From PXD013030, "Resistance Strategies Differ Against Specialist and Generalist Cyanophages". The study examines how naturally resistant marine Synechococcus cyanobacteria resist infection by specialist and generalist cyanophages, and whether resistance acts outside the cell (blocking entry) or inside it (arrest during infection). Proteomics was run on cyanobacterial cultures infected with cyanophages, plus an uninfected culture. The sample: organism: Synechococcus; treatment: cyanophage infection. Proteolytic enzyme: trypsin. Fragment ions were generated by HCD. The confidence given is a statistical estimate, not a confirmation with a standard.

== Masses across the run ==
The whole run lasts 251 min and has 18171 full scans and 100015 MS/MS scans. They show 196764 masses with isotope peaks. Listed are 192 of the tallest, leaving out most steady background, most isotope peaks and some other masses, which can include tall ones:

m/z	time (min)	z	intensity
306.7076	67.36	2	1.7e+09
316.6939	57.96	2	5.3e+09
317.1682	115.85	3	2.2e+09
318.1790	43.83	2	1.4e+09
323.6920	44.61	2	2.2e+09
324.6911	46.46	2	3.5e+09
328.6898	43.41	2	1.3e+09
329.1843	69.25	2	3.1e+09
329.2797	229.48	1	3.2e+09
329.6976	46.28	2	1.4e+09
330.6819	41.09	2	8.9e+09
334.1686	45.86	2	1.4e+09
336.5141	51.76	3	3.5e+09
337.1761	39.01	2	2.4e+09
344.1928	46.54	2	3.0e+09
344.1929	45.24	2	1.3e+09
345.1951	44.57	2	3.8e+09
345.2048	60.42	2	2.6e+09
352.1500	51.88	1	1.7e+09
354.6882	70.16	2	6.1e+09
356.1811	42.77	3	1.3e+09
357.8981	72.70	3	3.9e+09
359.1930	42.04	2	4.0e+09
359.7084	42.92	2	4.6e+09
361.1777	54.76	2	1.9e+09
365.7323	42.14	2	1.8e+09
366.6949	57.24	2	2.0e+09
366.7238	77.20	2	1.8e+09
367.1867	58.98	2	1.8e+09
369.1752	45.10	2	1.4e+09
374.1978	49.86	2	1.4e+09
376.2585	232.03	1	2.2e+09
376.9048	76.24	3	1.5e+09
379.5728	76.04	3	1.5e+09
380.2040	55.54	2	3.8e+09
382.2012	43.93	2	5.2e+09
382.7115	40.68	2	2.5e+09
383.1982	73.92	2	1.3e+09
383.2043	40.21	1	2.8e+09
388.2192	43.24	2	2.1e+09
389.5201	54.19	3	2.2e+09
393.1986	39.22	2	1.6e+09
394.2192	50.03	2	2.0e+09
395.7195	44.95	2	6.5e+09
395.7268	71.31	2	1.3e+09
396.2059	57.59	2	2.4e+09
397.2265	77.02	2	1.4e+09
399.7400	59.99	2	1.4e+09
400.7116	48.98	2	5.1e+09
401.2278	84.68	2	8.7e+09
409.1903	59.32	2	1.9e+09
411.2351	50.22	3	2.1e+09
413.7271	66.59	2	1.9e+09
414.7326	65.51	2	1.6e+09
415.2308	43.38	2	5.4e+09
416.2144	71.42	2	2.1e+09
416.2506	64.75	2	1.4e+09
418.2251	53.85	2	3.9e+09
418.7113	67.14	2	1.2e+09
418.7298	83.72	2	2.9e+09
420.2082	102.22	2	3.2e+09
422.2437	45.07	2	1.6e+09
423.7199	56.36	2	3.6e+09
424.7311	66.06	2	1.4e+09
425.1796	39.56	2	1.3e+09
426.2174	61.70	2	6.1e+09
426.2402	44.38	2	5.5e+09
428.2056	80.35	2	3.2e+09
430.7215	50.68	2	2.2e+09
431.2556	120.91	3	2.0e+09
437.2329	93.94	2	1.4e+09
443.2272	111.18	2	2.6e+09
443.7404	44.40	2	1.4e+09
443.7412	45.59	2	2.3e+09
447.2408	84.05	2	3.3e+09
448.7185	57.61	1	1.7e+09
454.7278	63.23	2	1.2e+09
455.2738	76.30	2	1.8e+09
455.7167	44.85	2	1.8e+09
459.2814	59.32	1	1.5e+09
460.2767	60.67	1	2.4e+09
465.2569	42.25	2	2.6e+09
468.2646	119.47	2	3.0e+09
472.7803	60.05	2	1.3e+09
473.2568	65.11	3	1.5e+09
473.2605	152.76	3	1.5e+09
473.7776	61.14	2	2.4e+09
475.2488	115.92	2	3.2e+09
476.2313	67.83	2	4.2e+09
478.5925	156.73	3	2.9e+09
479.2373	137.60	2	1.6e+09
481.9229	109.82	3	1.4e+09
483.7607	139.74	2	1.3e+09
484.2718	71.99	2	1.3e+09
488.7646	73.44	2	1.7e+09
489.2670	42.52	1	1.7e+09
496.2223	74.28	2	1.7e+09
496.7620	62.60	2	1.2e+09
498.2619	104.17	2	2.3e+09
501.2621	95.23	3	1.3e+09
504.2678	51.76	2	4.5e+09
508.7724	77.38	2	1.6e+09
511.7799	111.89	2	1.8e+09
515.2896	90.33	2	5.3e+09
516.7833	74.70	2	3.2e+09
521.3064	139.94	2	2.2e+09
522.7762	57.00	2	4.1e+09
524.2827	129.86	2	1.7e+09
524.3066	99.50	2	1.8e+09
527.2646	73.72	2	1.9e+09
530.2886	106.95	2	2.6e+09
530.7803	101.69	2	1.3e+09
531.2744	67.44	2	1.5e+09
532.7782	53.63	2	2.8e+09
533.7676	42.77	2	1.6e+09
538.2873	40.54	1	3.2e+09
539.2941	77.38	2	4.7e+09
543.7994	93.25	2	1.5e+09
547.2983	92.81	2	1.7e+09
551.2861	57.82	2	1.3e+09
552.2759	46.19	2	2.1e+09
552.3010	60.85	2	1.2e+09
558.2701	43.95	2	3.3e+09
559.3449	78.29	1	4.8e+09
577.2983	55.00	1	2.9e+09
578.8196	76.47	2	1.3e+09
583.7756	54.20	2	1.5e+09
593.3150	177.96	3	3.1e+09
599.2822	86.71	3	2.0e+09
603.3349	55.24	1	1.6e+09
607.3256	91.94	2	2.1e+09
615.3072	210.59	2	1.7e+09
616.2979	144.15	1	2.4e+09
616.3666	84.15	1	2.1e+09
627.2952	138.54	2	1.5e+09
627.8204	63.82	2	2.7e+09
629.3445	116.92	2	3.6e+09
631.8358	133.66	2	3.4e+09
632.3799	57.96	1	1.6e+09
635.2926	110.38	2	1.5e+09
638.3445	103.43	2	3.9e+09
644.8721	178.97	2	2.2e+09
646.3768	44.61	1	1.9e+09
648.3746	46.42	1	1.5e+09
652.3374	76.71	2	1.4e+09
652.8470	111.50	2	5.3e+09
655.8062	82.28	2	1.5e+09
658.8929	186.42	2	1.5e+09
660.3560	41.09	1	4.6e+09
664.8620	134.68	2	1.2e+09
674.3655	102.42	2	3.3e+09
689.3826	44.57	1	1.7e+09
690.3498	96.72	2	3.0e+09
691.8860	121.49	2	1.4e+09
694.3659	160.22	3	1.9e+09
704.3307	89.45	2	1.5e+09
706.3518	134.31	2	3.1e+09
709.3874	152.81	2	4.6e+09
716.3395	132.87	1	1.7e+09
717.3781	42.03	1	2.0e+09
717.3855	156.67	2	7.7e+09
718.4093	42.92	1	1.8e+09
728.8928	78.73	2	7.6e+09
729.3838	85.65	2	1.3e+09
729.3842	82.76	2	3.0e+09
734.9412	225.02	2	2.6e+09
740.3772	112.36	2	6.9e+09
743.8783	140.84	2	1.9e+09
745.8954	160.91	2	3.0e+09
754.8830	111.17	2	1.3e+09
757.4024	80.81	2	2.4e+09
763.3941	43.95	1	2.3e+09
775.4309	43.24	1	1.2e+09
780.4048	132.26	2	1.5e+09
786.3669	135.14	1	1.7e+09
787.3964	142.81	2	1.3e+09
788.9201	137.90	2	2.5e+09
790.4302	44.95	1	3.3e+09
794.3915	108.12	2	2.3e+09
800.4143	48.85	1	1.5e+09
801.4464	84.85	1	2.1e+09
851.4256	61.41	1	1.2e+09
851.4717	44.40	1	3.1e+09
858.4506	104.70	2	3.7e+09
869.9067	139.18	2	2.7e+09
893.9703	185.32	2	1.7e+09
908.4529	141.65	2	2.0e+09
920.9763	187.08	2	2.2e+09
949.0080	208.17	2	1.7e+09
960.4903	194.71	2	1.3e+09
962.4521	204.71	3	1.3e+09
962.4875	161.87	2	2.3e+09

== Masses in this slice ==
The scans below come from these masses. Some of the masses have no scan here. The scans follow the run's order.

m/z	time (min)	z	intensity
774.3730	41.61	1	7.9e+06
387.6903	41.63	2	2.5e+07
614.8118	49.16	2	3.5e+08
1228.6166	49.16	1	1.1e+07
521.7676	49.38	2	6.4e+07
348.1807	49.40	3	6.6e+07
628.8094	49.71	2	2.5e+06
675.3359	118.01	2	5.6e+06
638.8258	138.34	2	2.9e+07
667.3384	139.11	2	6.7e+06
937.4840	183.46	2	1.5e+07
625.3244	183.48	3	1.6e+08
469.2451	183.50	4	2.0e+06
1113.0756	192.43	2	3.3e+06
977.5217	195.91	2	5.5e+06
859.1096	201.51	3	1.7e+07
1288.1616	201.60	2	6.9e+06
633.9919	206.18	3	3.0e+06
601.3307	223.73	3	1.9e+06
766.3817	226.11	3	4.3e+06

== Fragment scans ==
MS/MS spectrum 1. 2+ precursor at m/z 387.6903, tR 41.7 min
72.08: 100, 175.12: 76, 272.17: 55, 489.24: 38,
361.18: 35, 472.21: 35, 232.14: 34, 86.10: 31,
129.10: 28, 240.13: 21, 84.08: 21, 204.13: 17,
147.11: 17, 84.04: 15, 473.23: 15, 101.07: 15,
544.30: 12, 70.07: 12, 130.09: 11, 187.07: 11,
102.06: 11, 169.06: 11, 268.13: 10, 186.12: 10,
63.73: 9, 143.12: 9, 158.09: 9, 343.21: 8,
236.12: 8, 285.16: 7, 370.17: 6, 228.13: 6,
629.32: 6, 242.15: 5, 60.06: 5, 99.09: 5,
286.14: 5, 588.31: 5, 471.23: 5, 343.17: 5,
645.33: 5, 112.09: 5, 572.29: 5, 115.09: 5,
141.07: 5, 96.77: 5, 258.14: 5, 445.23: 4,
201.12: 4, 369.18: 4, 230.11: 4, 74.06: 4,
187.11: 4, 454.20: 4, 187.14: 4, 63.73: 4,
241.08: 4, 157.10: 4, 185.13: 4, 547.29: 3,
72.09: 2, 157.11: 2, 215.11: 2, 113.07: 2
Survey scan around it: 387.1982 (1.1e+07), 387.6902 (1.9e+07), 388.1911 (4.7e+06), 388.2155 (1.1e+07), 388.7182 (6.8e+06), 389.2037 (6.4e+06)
Fragment matches:
  72.08 imm V
  84.04 imm E-18
  101.07 imm Q
  102.06 a1
  112.09 imm R-17
  129.10 internal-GV-28
  157.10 internal-GV
  157.11 y1-18
  158.09 y1-17
  169.06 b2-18
  175.12 y1
  187.07 b2
  215.11 y2-17
  228.13 internal-VQ
  232.14 y2
  236.12 y4-18^2
  258.14 a3
  268.13 b3-18
  285.16 internal-GVQ
  343.17 y3-18
  361.18 y3
  471.23 y4-18
  472.21 y4-17
  489.24 y4
  588.31 y5
  645.33 y6
Candidate: EGVQEGR (prob. 99%)

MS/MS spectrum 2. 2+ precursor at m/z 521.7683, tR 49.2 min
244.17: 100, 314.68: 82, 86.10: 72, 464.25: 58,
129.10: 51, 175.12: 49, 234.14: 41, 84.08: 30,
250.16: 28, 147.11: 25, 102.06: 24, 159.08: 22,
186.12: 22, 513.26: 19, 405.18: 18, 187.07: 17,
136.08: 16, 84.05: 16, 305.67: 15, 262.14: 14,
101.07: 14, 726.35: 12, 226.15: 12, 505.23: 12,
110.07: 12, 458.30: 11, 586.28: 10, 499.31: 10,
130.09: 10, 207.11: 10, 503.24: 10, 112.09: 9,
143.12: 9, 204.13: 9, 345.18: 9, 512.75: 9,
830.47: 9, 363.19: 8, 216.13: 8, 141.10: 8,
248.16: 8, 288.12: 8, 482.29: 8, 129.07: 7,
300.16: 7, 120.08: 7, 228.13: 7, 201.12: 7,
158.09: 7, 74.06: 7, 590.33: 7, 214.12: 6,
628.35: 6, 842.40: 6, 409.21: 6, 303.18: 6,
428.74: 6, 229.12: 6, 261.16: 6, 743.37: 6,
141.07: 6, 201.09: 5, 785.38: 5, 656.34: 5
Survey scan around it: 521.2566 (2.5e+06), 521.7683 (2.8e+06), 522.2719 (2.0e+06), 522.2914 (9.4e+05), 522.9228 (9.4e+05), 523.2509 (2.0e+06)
Fragment matches:
  84.05 imm E-18
  86.10 imm L/I
  102.06 imm E
  112.09 imm R-17
  158.09 y1-17
  159.08 a2
  175.12 y1
  187.07 b2
  250.16 y4^2
  300.16 b3
  305.67 y5-18^2
  314.68 y5^2
  363.19 y6-18^2
  428.74 y7^2
  464.25 y8^2
  482.29 y4-17
  499.31 y4
  513.26 p-17^2
  628.35 y5
  726.35 y6-17
  743.37 y6
Candidate: DAIDEPARR (prob. 99%)

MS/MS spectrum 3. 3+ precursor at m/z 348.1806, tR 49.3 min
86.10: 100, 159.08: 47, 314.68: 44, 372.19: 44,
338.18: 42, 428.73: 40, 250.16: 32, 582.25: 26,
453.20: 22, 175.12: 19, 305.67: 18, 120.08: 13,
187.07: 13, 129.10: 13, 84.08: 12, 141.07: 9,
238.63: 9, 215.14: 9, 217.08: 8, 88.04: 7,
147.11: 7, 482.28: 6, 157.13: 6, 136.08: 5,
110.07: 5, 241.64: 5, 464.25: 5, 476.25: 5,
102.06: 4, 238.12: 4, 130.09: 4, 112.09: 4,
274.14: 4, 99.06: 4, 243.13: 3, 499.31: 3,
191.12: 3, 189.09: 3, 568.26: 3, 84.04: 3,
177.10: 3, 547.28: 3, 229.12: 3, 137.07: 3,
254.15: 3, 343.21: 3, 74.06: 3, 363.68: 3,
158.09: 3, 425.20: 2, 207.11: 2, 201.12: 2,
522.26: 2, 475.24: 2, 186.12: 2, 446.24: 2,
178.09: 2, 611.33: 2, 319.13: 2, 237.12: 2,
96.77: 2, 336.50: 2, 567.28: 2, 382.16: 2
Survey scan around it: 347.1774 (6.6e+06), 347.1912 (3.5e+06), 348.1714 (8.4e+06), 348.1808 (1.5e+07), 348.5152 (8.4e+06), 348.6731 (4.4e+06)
Same neutral mass as scan 2, in a different charge state and at about the same time. Shared peaks include that scan's b2, y1, y4, y4^2, y5^2, y7^2 and y8^2.
Fragment matches:
  84.04 imm E-18
  86.10 imm L/I
  88.04 a1
  102.06 imm E
  112.09 imm R-17
  158.09 y1-17
  159.08 a2
  175.12 y1
  187.07 b2
  201.12 internal-ID-28
  229.12 internal-ID
  241.64 y4-17^2
  250.16 y4^2
  305.67 y5-18^2
  314.68 y5^2
  363.68 y6-17^2
  372.19 y6^2
  428.73 y7^2
  464.25 y8^2
  482.28 y4-17
  499.31 y4
  611.33 y5-17
Candidate: DAIDEPARR (prob. 99%)

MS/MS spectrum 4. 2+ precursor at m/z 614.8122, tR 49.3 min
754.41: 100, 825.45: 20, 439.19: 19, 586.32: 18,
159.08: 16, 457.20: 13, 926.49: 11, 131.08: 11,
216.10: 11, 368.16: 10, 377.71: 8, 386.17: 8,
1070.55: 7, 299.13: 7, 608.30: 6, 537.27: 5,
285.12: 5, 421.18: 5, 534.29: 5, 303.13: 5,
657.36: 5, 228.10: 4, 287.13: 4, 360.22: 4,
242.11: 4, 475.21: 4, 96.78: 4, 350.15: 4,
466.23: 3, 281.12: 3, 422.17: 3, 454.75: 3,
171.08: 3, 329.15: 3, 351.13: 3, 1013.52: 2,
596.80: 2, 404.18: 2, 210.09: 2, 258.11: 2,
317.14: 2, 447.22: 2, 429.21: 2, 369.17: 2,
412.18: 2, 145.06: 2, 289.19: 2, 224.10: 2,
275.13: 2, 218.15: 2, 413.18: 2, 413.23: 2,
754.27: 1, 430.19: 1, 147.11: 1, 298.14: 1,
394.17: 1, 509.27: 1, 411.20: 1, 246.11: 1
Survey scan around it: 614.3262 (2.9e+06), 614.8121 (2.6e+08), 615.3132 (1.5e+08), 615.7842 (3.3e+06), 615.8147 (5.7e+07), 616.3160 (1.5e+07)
Fragment matches:
  131.08 a2
  145.06 internal-GS
  147.11 y1
  159.08 b2
  216.10 b3
  218.15 y2
  228.10 internal-GST-18
  246.11 internal-GST
  275.13 a4
  285.12 b4-18
  289.19 y3
  298.14 internal-APE
  303.13 b4
  317.14 internal-AGST
  360.22 y4
  369.17 internal-APEA
  377.71 y8^2
  386.17 b5-18
  404.18 b5
  413.23 y9^2
  447.22 a6
  454.75 y10-18^2
  457.20 b6-18
  466.23 internal-PAPEA
  475.21 b6
  537.27 internal-PAPEAA
  586.32 y6
  657.36 y7
  754.41 y8
  825.45 y9
  926.49 y10
  1013.52 y11
  1070.55 y12
Candidate: SAGSTAPAPEAAAK (prob. 99%)

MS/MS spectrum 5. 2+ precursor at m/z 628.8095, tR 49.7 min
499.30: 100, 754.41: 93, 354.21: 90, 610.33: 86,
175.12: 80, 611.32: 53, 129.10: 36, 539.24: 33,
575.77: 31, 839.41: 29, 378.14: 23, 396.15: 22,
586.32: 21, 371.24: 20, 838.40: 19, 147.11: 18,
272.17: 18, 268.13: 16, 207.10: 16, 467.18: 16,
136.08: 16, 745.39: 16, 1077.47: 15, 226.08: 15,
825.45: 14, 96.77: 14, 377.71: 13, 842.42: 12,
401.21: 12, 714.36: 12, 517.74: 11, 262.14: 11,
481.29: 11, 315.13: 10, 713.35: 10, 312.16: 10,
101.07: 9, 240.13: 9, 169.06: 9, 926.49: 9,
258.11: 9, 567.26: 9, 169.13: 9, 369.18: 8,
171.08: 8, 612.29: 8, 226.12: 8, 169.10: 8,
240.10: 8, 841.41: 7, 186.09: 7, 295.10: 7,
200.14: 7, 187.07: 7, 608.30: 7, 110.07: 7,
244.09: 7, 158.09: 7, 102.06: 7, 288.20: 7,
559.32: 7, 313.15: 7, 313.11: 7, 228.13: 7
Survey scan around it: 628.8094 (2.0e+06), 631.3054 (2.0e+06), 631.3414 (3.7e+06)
Against scan 4, the neutral mass is about 27.99 Da heavier. The peaks in common include scan 4's y1, y6, y8, y8^2, y9 and y10. Moved by the same mass: that scan's b2 to 187.07, b3 to 244.09.
Fragment matches:
  102.06 imm E
  129.10 y1-18
  147.11 y1
  169.06 b2-18
  187.07 b2
  200.14 y2-18
  226.08 b3-18
  244.09 b3
  313.11 b4-18
  377.71 y8^2
  586.32 y6
  754.41 y8
  825.45 y9
  926.49 y10
Candidate: S(+27.99)AGSTAPAPEAAAK (prob. 75%) or (+27.99)-SAGSTAPAPEAAAK (prob. 15%)

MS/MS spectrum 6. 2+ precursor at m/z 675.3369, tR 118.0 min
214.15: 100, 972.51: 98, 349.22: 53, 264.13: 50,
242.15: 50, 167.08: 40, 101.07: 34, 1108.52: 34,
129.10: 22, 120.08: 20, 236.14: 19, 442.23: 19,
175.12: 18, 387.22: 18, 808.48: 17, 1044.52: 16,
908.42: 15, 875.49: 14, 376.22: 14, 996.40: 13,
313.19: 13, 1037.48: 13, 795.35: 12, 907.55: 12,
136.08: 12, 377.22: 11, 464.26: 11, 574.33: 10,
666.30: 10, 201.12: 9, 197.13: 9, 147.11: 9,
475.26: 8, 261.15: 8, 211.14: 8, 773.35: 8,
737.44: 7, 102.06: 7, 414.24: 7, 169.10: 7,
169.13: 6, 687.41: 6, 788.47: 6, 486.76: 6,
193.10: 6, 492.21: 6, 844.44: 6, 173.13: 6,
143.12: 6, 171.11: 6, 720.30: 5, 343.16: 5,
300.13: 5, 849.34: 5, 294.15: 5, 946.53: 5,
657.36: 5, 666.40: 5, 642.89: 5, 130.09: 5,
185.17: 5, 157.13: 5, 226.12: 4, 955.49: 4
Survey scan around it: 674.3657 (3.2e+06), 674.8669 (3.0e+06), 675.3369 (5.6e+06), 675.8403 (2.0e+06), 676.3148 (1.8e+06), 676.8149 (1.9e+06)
Fragment matches:
  101.07 a1
  102.06 imm E
  129.10 y1-18
  130.09 y1-17
  147.11 y1
  214.15 a2
  242.15 b2
  294.15 y2
  313.19 b3
  414.24 a4
  442.23 b4
  464.26 y4
  795.35 y7
  844.44 y8-64
  1037.48 y9
  1044.52 y10-64
  1108.52 y10
Candidate: (+57.02)-ALAELESDGLM(+15.99)K (prob. 70%) or something else (prob. 30%)

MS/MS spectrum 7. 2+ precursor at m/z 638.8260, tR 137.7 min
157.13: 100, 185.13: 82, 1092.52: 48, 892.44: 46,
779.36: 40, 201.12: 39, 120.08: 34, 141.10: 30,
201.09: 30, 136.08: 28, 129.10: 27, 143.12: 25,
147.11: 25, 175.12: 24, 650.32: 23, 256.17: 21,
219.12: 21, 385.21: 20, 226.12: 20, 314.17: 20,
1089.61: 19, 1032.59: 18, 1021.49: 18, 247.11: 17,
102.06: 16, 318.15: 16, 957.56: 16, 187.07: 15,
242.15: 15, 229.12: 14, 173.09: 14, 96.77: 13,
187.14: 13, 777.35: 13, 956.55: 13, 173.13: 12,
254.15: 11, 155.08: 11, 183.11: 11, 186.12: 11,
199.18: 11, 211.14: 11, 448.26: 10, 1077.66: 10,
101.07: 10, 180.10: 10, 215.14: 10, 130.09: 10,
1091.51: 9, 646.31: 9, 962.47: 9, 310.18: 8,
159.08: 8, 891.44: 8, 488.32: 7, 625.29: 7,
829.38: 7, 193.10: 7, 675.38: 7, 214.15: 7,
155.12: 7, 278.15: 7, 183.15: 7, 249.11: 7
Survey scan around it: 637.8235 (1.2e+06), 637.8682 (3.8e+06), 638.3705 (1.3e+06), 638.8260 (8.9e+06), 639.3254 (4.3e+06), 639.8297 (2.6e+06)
Fragment matches:
  102.06 imm E
  129.10 y1-18
  130.09 y1-17
  147.11 y1
  157.13 a2
  185.13 b2
  256.17 b3
  278.15 y2
  314.17 internal-LAE
  385.21 b4
  448.26 y4
  650.32 y6
  779.36 y7
  892.44 y8
  1021.49 y9
  1092.52 y10
Candidate: ALAELESDGLMK (prob. 99%)

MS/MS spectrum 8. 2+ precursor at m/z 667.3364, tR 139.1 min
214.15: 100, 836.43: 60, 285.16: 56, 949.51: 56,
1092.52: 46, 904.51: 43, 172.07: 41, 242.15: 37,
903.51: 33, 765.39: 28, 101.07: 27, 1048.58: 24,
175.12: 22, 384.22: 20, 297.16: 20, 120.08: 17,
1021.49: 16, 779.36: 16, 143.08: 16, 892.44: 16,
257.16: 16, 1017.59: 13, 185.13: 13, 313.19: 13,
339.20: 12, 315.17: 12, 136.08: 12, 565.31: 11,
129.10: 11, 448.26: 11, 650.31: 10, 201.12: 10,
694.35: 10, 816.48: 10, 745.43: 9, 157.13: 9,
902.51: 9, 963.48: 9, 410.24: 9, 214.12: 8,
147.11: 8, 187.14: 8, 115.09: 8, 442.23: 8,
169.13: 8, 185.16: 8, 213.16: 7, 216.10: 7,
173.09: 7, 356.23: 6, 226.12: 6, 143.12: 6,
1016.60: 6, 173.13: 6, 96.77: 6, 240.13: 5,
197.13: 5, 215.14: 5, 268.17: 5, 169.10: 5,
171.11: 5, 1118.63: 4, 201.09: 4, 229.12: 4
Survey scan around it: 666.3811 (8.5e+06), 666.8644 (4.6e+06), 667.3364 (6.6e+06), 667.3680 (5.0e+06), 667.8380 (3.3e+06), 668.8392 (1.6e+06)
Relative to scan 7, the neutral mass is about 57.02 Da heavier. Shared peaks include that scan's y1, y4, y6, y7, y8, y9 and y10. Shifted by that mass: scan 7's b2 to 242.15, b3 to 313.19, b4 to 442.23.
Fragment matches:
  101.07 a1
  129.10 y1-18
  147.11 y1
  214.15 a2
  242.15 b2
  313.19 b3
  442.23 b4
  448.26 y4
  650.31 y6
  779.36 y7
  892.44 y8
  1021.49 y9
  1092.52 y10
Candidate: (+57.02)-ALAELESDGLMK (prob. 60%) or something else (prob. 40%)

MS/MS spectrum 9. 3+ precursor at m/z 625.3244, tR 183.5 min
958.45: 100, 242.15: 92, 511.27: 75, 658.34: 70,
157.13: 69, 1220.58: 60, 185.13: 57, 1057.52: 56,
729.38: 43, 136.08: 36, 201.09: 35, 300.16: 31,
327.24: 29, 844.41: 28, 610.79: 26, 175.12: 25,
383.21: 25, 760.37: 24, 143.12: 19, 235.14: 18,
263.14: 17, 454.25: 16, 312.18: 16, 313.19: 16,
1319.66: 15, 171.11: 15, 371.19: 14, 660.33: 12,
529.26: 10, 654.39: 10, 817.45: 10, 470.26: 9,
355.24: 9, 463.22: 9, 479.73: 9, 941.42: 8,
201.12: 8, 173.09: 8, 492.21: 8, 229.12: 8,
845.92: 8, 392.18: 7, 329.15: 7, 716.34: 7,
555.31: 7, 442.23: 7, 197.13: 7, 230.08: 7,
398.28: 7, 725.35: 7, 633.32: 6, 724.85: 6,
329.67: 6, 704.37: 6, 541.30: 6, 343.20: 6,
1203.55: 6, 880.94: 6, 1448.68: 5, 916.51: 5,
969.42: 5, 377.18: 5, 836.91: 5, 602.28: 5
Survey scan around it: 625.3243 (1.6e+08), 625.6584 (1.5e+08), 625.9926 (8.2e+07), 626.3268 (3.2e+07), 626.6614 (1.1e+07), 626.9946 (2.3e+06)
Fragment matches:
  136.08 imm Y
  143.12 internal-GL-28
  157.13 a2
  171.11 internal-GL
  173.09 internal-AE-28
  175.12 y1
  185.13 b2
  201.09 internal-AE
  201.12 internal-EV-28
  229.12 internal-EV
  230.08 internal-ND
  235.14 internal-VY-28
  242.15 b3
  263.14 internal-VY
  300.16 internal-AEV
  312.18 y2
  313.19 internal-AGLA
  327.24 a4
  329.15 internal-VND
  329.67 y6^2
  355.24 b4
  371.19 internal-GLAE
  377.18 internal-YVN
  383.21 y3
  392.18 internal-EVY
  454.25 y4
  463.22 internal-AEVY
  479.73 y9^2
  492.21 internal-YVND
  511.27 y5
  529.26 y10^2
  555.31 b6
  602.28 y11-17^2
  610.79 y11^2
  654.39 b7
  658.34 y6
  660.33 y12^2
  716.34 y13-17^2
  724.85 y13^2
  725.35 y13^2 iso1
  729.38 y7
  760.37 y14^2
  817.45 b8
  836.91 y16-17^2
  844.41 y8
  880.94 y17^2
  916.51 b9
  941.42 y9-17
  958.45 y9
  1057.52 y10
  1203.55 y11-17
  1220.58 y11
  1319.66 y12
  1448.68 y13
Candidate: LAGLAEVYVNDAFGAAHR (prob. 99%)

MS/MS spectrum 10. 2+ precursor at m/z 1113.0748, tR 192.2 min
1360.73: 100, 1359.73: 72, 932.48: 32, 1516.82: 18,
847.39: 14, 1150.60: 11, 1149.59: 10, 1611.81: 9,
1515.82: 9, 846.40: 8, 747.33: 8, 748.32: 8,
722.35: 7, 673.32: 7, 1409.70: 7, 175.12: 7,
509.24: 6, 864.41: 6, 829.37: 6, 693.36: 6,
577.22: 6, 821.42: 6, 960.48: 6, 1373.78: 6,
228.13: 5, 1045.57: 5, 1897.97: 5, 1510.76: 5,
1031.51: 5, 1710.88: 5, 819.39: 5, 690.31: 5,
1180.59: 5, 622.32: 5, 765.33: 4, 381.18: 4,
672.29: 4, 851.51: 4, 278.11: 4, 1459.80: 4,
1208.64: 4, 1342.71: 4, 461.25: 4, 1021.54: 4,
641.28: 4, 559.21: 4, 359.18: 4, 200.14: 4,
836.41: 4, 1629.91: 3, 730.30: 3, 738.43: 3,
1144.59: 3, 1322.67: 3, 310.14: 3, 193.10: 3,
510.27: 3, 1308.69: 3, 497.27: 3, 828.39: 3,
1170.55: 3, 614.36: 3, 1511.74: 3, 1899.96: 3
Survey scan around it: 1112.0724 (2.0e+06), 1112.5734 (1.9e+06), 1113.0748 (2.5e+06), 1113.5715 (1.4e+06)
Fragment matches:
  175.12 y1
  200.14 a2
  228.13 b2
  497.27 b5-18
  510.27 y4
  614.36 b6
  722.35 y6
  932.48 y8
  1045.57 y9
  1180.59 b11
  1208.64 y10
  1322.67 y11
  1409.70 y12
  1510.76 y13
  1611.81 y14
  1710.88 y15
Candidate: NISSLVTTSNYIPLPDATYR (prob. 99%)

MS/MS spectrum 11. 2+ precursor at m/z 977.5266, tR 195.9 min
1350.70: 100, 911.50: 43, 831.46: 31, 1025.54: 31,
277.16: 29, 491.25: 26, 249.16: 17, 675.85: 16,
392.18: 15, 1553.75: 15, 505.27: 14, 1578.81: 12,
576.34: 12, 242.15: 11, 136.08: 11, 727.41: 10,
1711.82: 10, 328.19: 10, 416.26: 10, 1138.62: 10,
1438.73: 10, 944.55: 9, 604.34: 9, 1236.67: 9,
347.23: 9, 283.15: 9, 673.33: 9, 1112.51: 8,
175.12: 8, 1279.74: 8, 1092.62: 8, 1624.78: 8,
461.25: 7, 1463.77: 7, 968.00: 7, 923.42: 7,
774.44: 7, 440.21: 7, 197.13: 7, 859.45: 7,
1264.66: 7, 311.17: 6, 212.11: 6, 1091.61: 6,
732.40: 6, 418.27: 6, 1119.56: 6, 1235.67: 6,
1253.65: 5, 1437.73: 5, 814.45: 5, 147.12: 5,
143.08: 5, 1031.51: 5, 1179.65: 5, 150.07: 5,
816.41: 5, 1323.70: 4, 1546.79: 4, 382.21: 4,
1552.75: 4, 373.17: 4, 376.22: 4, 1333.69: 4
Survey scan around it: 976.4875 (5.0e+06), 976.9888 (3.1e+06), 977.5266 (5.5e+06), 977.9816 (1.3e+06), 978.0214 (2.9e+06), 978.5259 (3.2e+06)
Fragment matches:
  328.19 internal-LVD
  376.22 b3
  416.26 y3
  440.21 internal-PDIN
  491.25 b4
  576.34 a5
  604.34 b5
  675.85 y12^2
  727.41 y6
  732.40 y13^2
  814.45 y7
  816.41 b7
  911.50 y8
  1025.54 y9
  1138.62 y10
  1253.65 y11
  1350.70 y12
  1578.81 y14
Candidate: YLVDLPDINPSPVDLQR (prob. 90%)

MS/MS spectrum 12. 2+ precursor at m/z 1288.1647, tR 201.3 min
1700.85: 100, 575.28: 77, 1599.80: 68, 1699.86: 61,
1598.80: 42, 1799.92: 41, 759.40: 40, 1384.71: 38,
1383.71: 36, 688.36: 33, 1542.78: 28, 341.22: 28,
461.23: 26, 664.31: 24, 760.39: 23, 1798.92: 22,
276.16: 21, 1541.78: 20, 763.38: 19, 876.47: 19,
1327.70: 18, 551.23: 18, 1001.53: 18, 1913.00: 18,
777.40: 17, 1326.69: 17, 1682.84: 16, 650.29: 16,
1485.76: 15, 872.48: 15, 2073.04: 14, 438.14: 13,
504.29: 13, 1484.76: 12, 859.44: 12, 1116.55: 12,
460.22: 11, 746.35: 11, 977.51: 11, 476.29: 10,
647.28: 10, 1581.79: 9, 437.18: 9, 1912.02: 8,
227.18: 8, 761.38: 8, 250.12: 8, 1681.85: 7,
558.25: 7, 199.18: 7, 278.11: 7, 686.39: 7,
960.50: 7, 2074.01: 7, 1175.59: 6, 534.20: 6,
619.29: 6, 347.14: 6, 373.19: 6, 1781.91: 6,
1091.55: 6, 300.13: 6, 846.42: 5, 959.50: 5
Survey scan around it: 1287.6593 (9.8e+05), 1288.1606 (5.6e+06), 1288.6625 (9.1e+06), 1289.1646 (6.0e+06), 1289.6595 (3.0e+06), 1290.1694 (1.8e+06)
Fragment matches:
  199.18 a2
  227.18 b2
  250.12 internal-NY-28
  276.16 y2
  278.11 internal-NY
  300.13 internal-NGQ
  341.22 b3
  373.19 internal-C(+57.02)LV
  437.18 internal-YC(+57.02)L
  438.14 internal-NYC(+57.02)
  461.23 y4
  476.29 a4
  504.29 b4
  551.23 internal-INYC(+57.02)
  558.25 y5-17
  575.28 y5
  647.28 b5-17
  664.31 b5
  688.36 y6
  759.40 y7
  777.40 b6
  859.44 b7-17
  872.48 y8
  876.47 b7
  959.50 b8-18
  977.51 b8
  1001.53 y9
  1091.55 b10
  1116.55 y10
  1326.69 y12
  1327.70 y12 iso1
  1383.71 y13
  1384.71 y13 iso1
  1484.76 y14
  1485.76 y14 iso1
  1541.78 y15
  1542.78 y15 iso1
  1598.80 y16
  1599.80 y16 iso1
  1681.85 y17-18
  1682.84 y17-17
  1699.86 y17
  1700.85 y17 iso1
  1798.92 y18
  1799.92 y18 iso1
  1912.02 y19
Candidate: LINYC(+57.02)LVTGGTGPLDELAINGQKE (prob. 99%)

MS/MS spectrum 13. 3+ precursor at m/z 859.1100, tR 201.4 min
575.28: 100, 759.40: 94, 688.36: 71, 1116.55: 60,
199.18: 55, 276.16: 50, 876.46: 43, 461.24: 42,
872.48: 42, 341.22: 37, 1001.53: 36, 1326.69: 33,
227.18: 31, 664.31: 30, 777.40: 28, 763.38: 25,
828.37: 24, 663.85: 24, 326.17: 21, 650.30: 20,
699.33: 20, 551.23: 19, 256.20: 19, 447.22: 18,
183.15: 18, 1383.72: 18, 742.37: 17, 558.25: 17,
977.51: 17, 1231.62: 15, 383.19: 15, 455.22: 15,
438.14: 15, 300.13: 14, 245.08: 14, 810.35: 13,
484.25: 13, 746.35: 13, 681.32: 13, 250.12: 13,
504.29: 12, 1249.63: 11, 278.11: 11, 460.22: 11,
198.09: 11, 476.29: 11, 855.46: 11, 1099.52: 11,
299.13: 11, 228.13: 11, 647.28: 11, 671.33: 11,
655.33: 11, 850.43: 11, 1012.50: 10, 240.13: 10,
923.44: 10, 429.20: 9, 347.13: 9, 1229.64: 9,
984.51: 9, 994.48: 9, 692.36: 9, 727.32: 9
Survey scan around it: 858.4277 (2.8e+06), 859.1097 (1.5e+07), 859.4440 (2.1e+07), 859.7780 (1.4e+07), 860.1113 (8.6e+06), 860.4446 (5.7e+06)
The same neutral mass as scan 12, in a different charge state and at about the same time. Recurring here: scan 12's y5, y6, y7, y8, y9, y10, y12 and y13.
Fragment matches:
  199.18 a2
  227.18 b2
  228.13 internal-IN
  245.08 internal-DE
  250.12 internal-NY-28
  276.16 y2
  278.11 internal-NY
  300.13 internal-NGQ
  326.17 internal-PLD
  341.22 b3
  383.19 internal-GPLD
  429.20 internal-DELA
  438.14 internal-NYC(+57.02)
  455.22 internal-PLDE
  461.24 y4
  551.23 internal-INYC(+57.02)
  558.25 y5-17
  575.28 y5
  647.28 b5-17
  655.33 y12-17^2
  663.85 y12^2
  664.31 b5
  671.33 y6-17
  688.36 y6
  692.36 y13^2
  742.37 y7-17
  759.40 y7
  777.40 b6
  850.43 y17^2
  855.46 y8-17
  872.48 y8
  876.46 b7
  977.51 b8
  1001.53 y9
  1099.52 y10-17
  1116.55 y10
  1229.64 y11
  1231.62 y23^2
  1249.63 b12
  1326.69 y12
  1383.72 y13
Candidate: LINYC(+57.02)LVTGGTGPLDELAINGQKE (prob. 99%)

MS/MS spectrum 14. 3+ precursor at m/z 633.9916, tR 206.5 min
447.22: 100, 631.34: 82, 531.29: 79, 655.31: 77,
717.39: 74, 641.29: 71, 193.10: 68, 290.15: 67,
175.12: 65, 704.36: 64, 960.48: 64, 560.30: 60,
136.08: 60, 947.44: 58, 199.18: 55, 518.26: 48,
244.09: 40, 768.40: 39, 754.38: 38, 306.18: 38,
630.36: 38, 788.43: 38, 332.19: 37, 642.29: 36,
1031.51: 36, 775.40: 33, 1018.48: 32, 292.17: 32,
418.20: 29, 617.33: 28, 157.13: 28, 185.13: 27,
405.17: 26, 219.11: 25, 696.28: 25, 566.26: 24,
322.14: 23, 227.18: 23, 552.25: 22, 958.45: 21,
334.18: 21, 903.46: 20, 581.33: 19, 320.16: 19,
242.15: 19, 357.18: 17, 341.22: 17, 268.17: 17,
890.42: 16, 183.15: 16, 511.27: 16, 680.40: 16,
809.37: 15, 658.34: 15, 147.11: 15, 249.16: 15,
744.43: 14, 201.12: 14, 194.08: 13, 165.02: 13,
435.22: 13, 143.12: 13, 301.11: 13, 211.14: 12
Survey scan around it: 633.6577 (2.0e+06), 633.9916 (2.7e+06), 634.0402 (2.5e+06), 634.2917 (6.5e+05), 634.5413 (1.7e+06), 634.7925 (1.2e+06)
Fragment matches:
  136.08 imm Y
  175.12 y1
  183.15 a2
  211.14 b2
  268.17 b3
  511.27 y5
  581.33 b6
  658.34 y6
  680.40 b7
  958.45 y9
Candidate: (+26.02)-LAGLAEVYVNDAFGAAHR (prob. 30%) or something else (prob. 70%)

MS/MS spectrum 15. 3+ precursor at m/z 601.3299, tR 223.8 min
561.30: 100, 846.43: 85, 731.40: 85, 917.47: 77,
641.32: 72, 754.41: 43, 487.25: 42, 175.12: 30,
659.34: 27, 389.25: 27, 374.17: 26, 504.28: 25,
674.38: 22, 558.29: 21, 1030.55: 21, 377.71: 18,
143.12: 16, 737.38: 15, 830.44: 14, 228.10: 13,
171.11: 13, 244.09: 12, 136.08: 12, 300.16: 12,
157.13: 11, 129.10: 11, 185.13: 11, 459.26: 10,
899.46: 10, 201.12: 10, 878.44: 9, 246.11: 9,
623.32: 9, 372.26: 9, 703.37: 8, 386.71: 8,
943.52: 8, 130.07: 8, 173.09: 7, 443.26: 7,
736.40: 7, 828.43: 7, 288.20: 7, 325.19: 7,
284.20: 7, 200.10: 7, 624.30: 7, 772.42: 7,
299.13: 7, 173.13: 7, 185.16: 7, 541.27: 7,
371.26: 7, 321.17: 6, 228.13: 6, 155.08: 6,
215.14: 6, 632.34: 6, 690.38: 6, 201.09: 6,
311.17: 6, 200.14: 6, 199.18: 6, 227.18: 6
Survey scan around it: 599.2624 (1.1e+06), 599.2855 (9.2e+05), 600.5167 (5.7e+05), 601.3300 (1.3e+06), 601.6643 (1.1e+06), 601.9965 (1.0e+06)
Fragment matches:
  143.12 internal-GI-28
  155.08 internal-TA-18
  157.13 internal-IA-28
  171.11 internal-GI
  173.09 internal-TA
  175.12 y1
  185.13 internal-IA
  199.18 internal-LL-28
  215.14 internal-TL
  227.18 internal-LL
  228.10 b2-18
  228.13 internal-GLG
  244.09 internal-ADG
  246.11 b2
  288.20 y2
  299.13 b3-18
  300.16 internal-LAD
  374.17 b4
  389.25 y3
  459.26 a5
  487.25 b5
  504.28 y4
  558.29 b6
  561.30 y5
  641.32 b7-18
  659.34 b7
  674.38 y6
  731.40 y7
  754.41 b8-18
  772.42 b8
  846.43 y8
  899.46 y9-18
  917.47 y9
  1030.55 y10
Candidate: (+57.02)-STAGIATLLADGLGDTIR (prob. 70%) or something else (prob. 30%)

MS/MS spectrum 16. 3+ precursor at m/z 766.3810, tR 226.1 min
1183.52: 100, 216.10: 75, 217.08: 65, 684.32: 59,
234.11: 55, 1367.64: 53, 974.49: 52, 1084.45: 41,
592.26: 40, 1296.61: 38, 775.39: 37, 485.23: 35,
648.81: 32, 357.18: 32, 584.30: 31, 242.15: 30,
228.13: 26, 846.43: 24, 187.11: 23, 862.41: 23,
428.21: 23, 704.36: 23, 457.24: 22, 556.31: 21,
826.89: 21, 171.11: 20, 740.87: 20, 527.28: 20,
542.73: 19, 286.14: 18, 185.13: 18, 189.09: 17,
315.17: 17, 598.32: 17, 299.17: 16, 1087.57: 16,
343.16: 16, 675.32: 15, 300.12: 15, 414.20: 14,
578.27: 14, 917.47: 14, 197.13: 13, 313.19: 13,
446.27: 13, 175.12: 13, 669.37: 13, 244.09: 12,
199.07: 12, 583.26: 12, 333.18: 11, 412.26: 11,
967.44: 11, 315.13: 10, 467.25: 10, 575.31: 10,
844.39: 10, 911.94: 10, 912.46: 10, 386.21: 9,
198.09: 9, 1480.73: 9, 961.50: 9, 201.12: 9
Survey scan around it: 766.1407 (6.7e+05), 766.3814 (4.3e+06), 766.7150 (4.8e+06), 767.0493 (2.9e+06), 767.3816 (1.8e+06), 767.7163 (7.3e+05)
Fragment matches:
  171.11 internal-AV
  185.13 internal-IA
  189.09 a2
  199.07 b2-18
  216.10 y2-18
  217.08 b2
  228.13 internal-VQ
  234.11 y2
  242.15 internal-AIG
  244.09 internal-GDA
  286.14 internal-IGD
  299.17 internal-QAV
  300.12 b3-18
  313.19 internal-AVAA
  315.17 y3-18
  333.18 y3
  343.16 internal-GDAV
  357.18 internal-AIGD
  386.21 y4-18
  412.26 internal-QAVI
  457.24 y5-18
  542.73 b10^2
  556.31 y6-18
  583.26 b11-18^2
  592.26 b11^2
  648.81 b12^2
  675.32 b13-18^2
  684.32 b13^2
  740.87 b14^2
  826.89 b16^2
  862.41 b17^2
  911.94 b18^2
  1084.45 b10
  1183.52 b11
  1296.61 b12
  1367.64 b13
  1480.73 b14
Candidate: DTTSDDIHQAVIAIGDAVAAVQS (prob. 99%)

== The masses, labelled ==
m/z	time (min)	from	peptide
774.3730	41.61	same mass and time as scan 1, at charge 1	EGVQEGR
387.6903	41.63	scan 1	EGVQEGR
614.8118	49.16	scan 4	SAGSTAPAPEAAAK
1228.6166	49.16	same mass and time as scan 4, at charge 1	SAGSTAPAPEAAAK
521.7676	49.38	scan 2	DAIDEPARR
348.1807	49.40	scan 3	DAIDEPARR
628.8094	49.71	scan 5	S(+27.99)AGSTAPAPEAAAK (site uncertain)
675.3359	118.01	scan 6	(+57.02)-ALAELESDGLM(+15.99)K (uncertain)
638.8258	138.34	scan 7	ALAELESDGLMK
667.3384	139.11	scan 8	(+57.02)-ALAELESDGLMK (uncertain)
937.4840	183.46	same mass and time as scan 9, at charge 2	LAGLAEVYVNDAFGAAHR
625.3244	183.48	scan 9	LAGLAEVYVNDAFGAAHR
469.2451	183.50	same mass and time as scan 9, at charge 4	LAGLAEVYVNDAFGAAHR
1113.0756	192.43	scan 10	NISSLVTTSNYIPLPDATYR
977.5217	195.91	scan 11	YLVDLPDINPSPVDLQR
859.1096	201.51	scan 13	LINYC(+57.02)LVTGGTGPLDELAINGQKE
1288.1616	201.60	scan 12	LINYC(+57.02)LVTGGTGPLDELAINGQKE
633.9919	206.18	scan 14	(+26.02)-LAGLAEVYVNDAFGAAHR (only a guess)
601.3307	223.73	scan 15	(+57.02)-STAGIATLLADGLGDTIR (uncertain)
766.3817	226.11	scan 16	DTTSDDIHQAVIAIGDAVAAVQS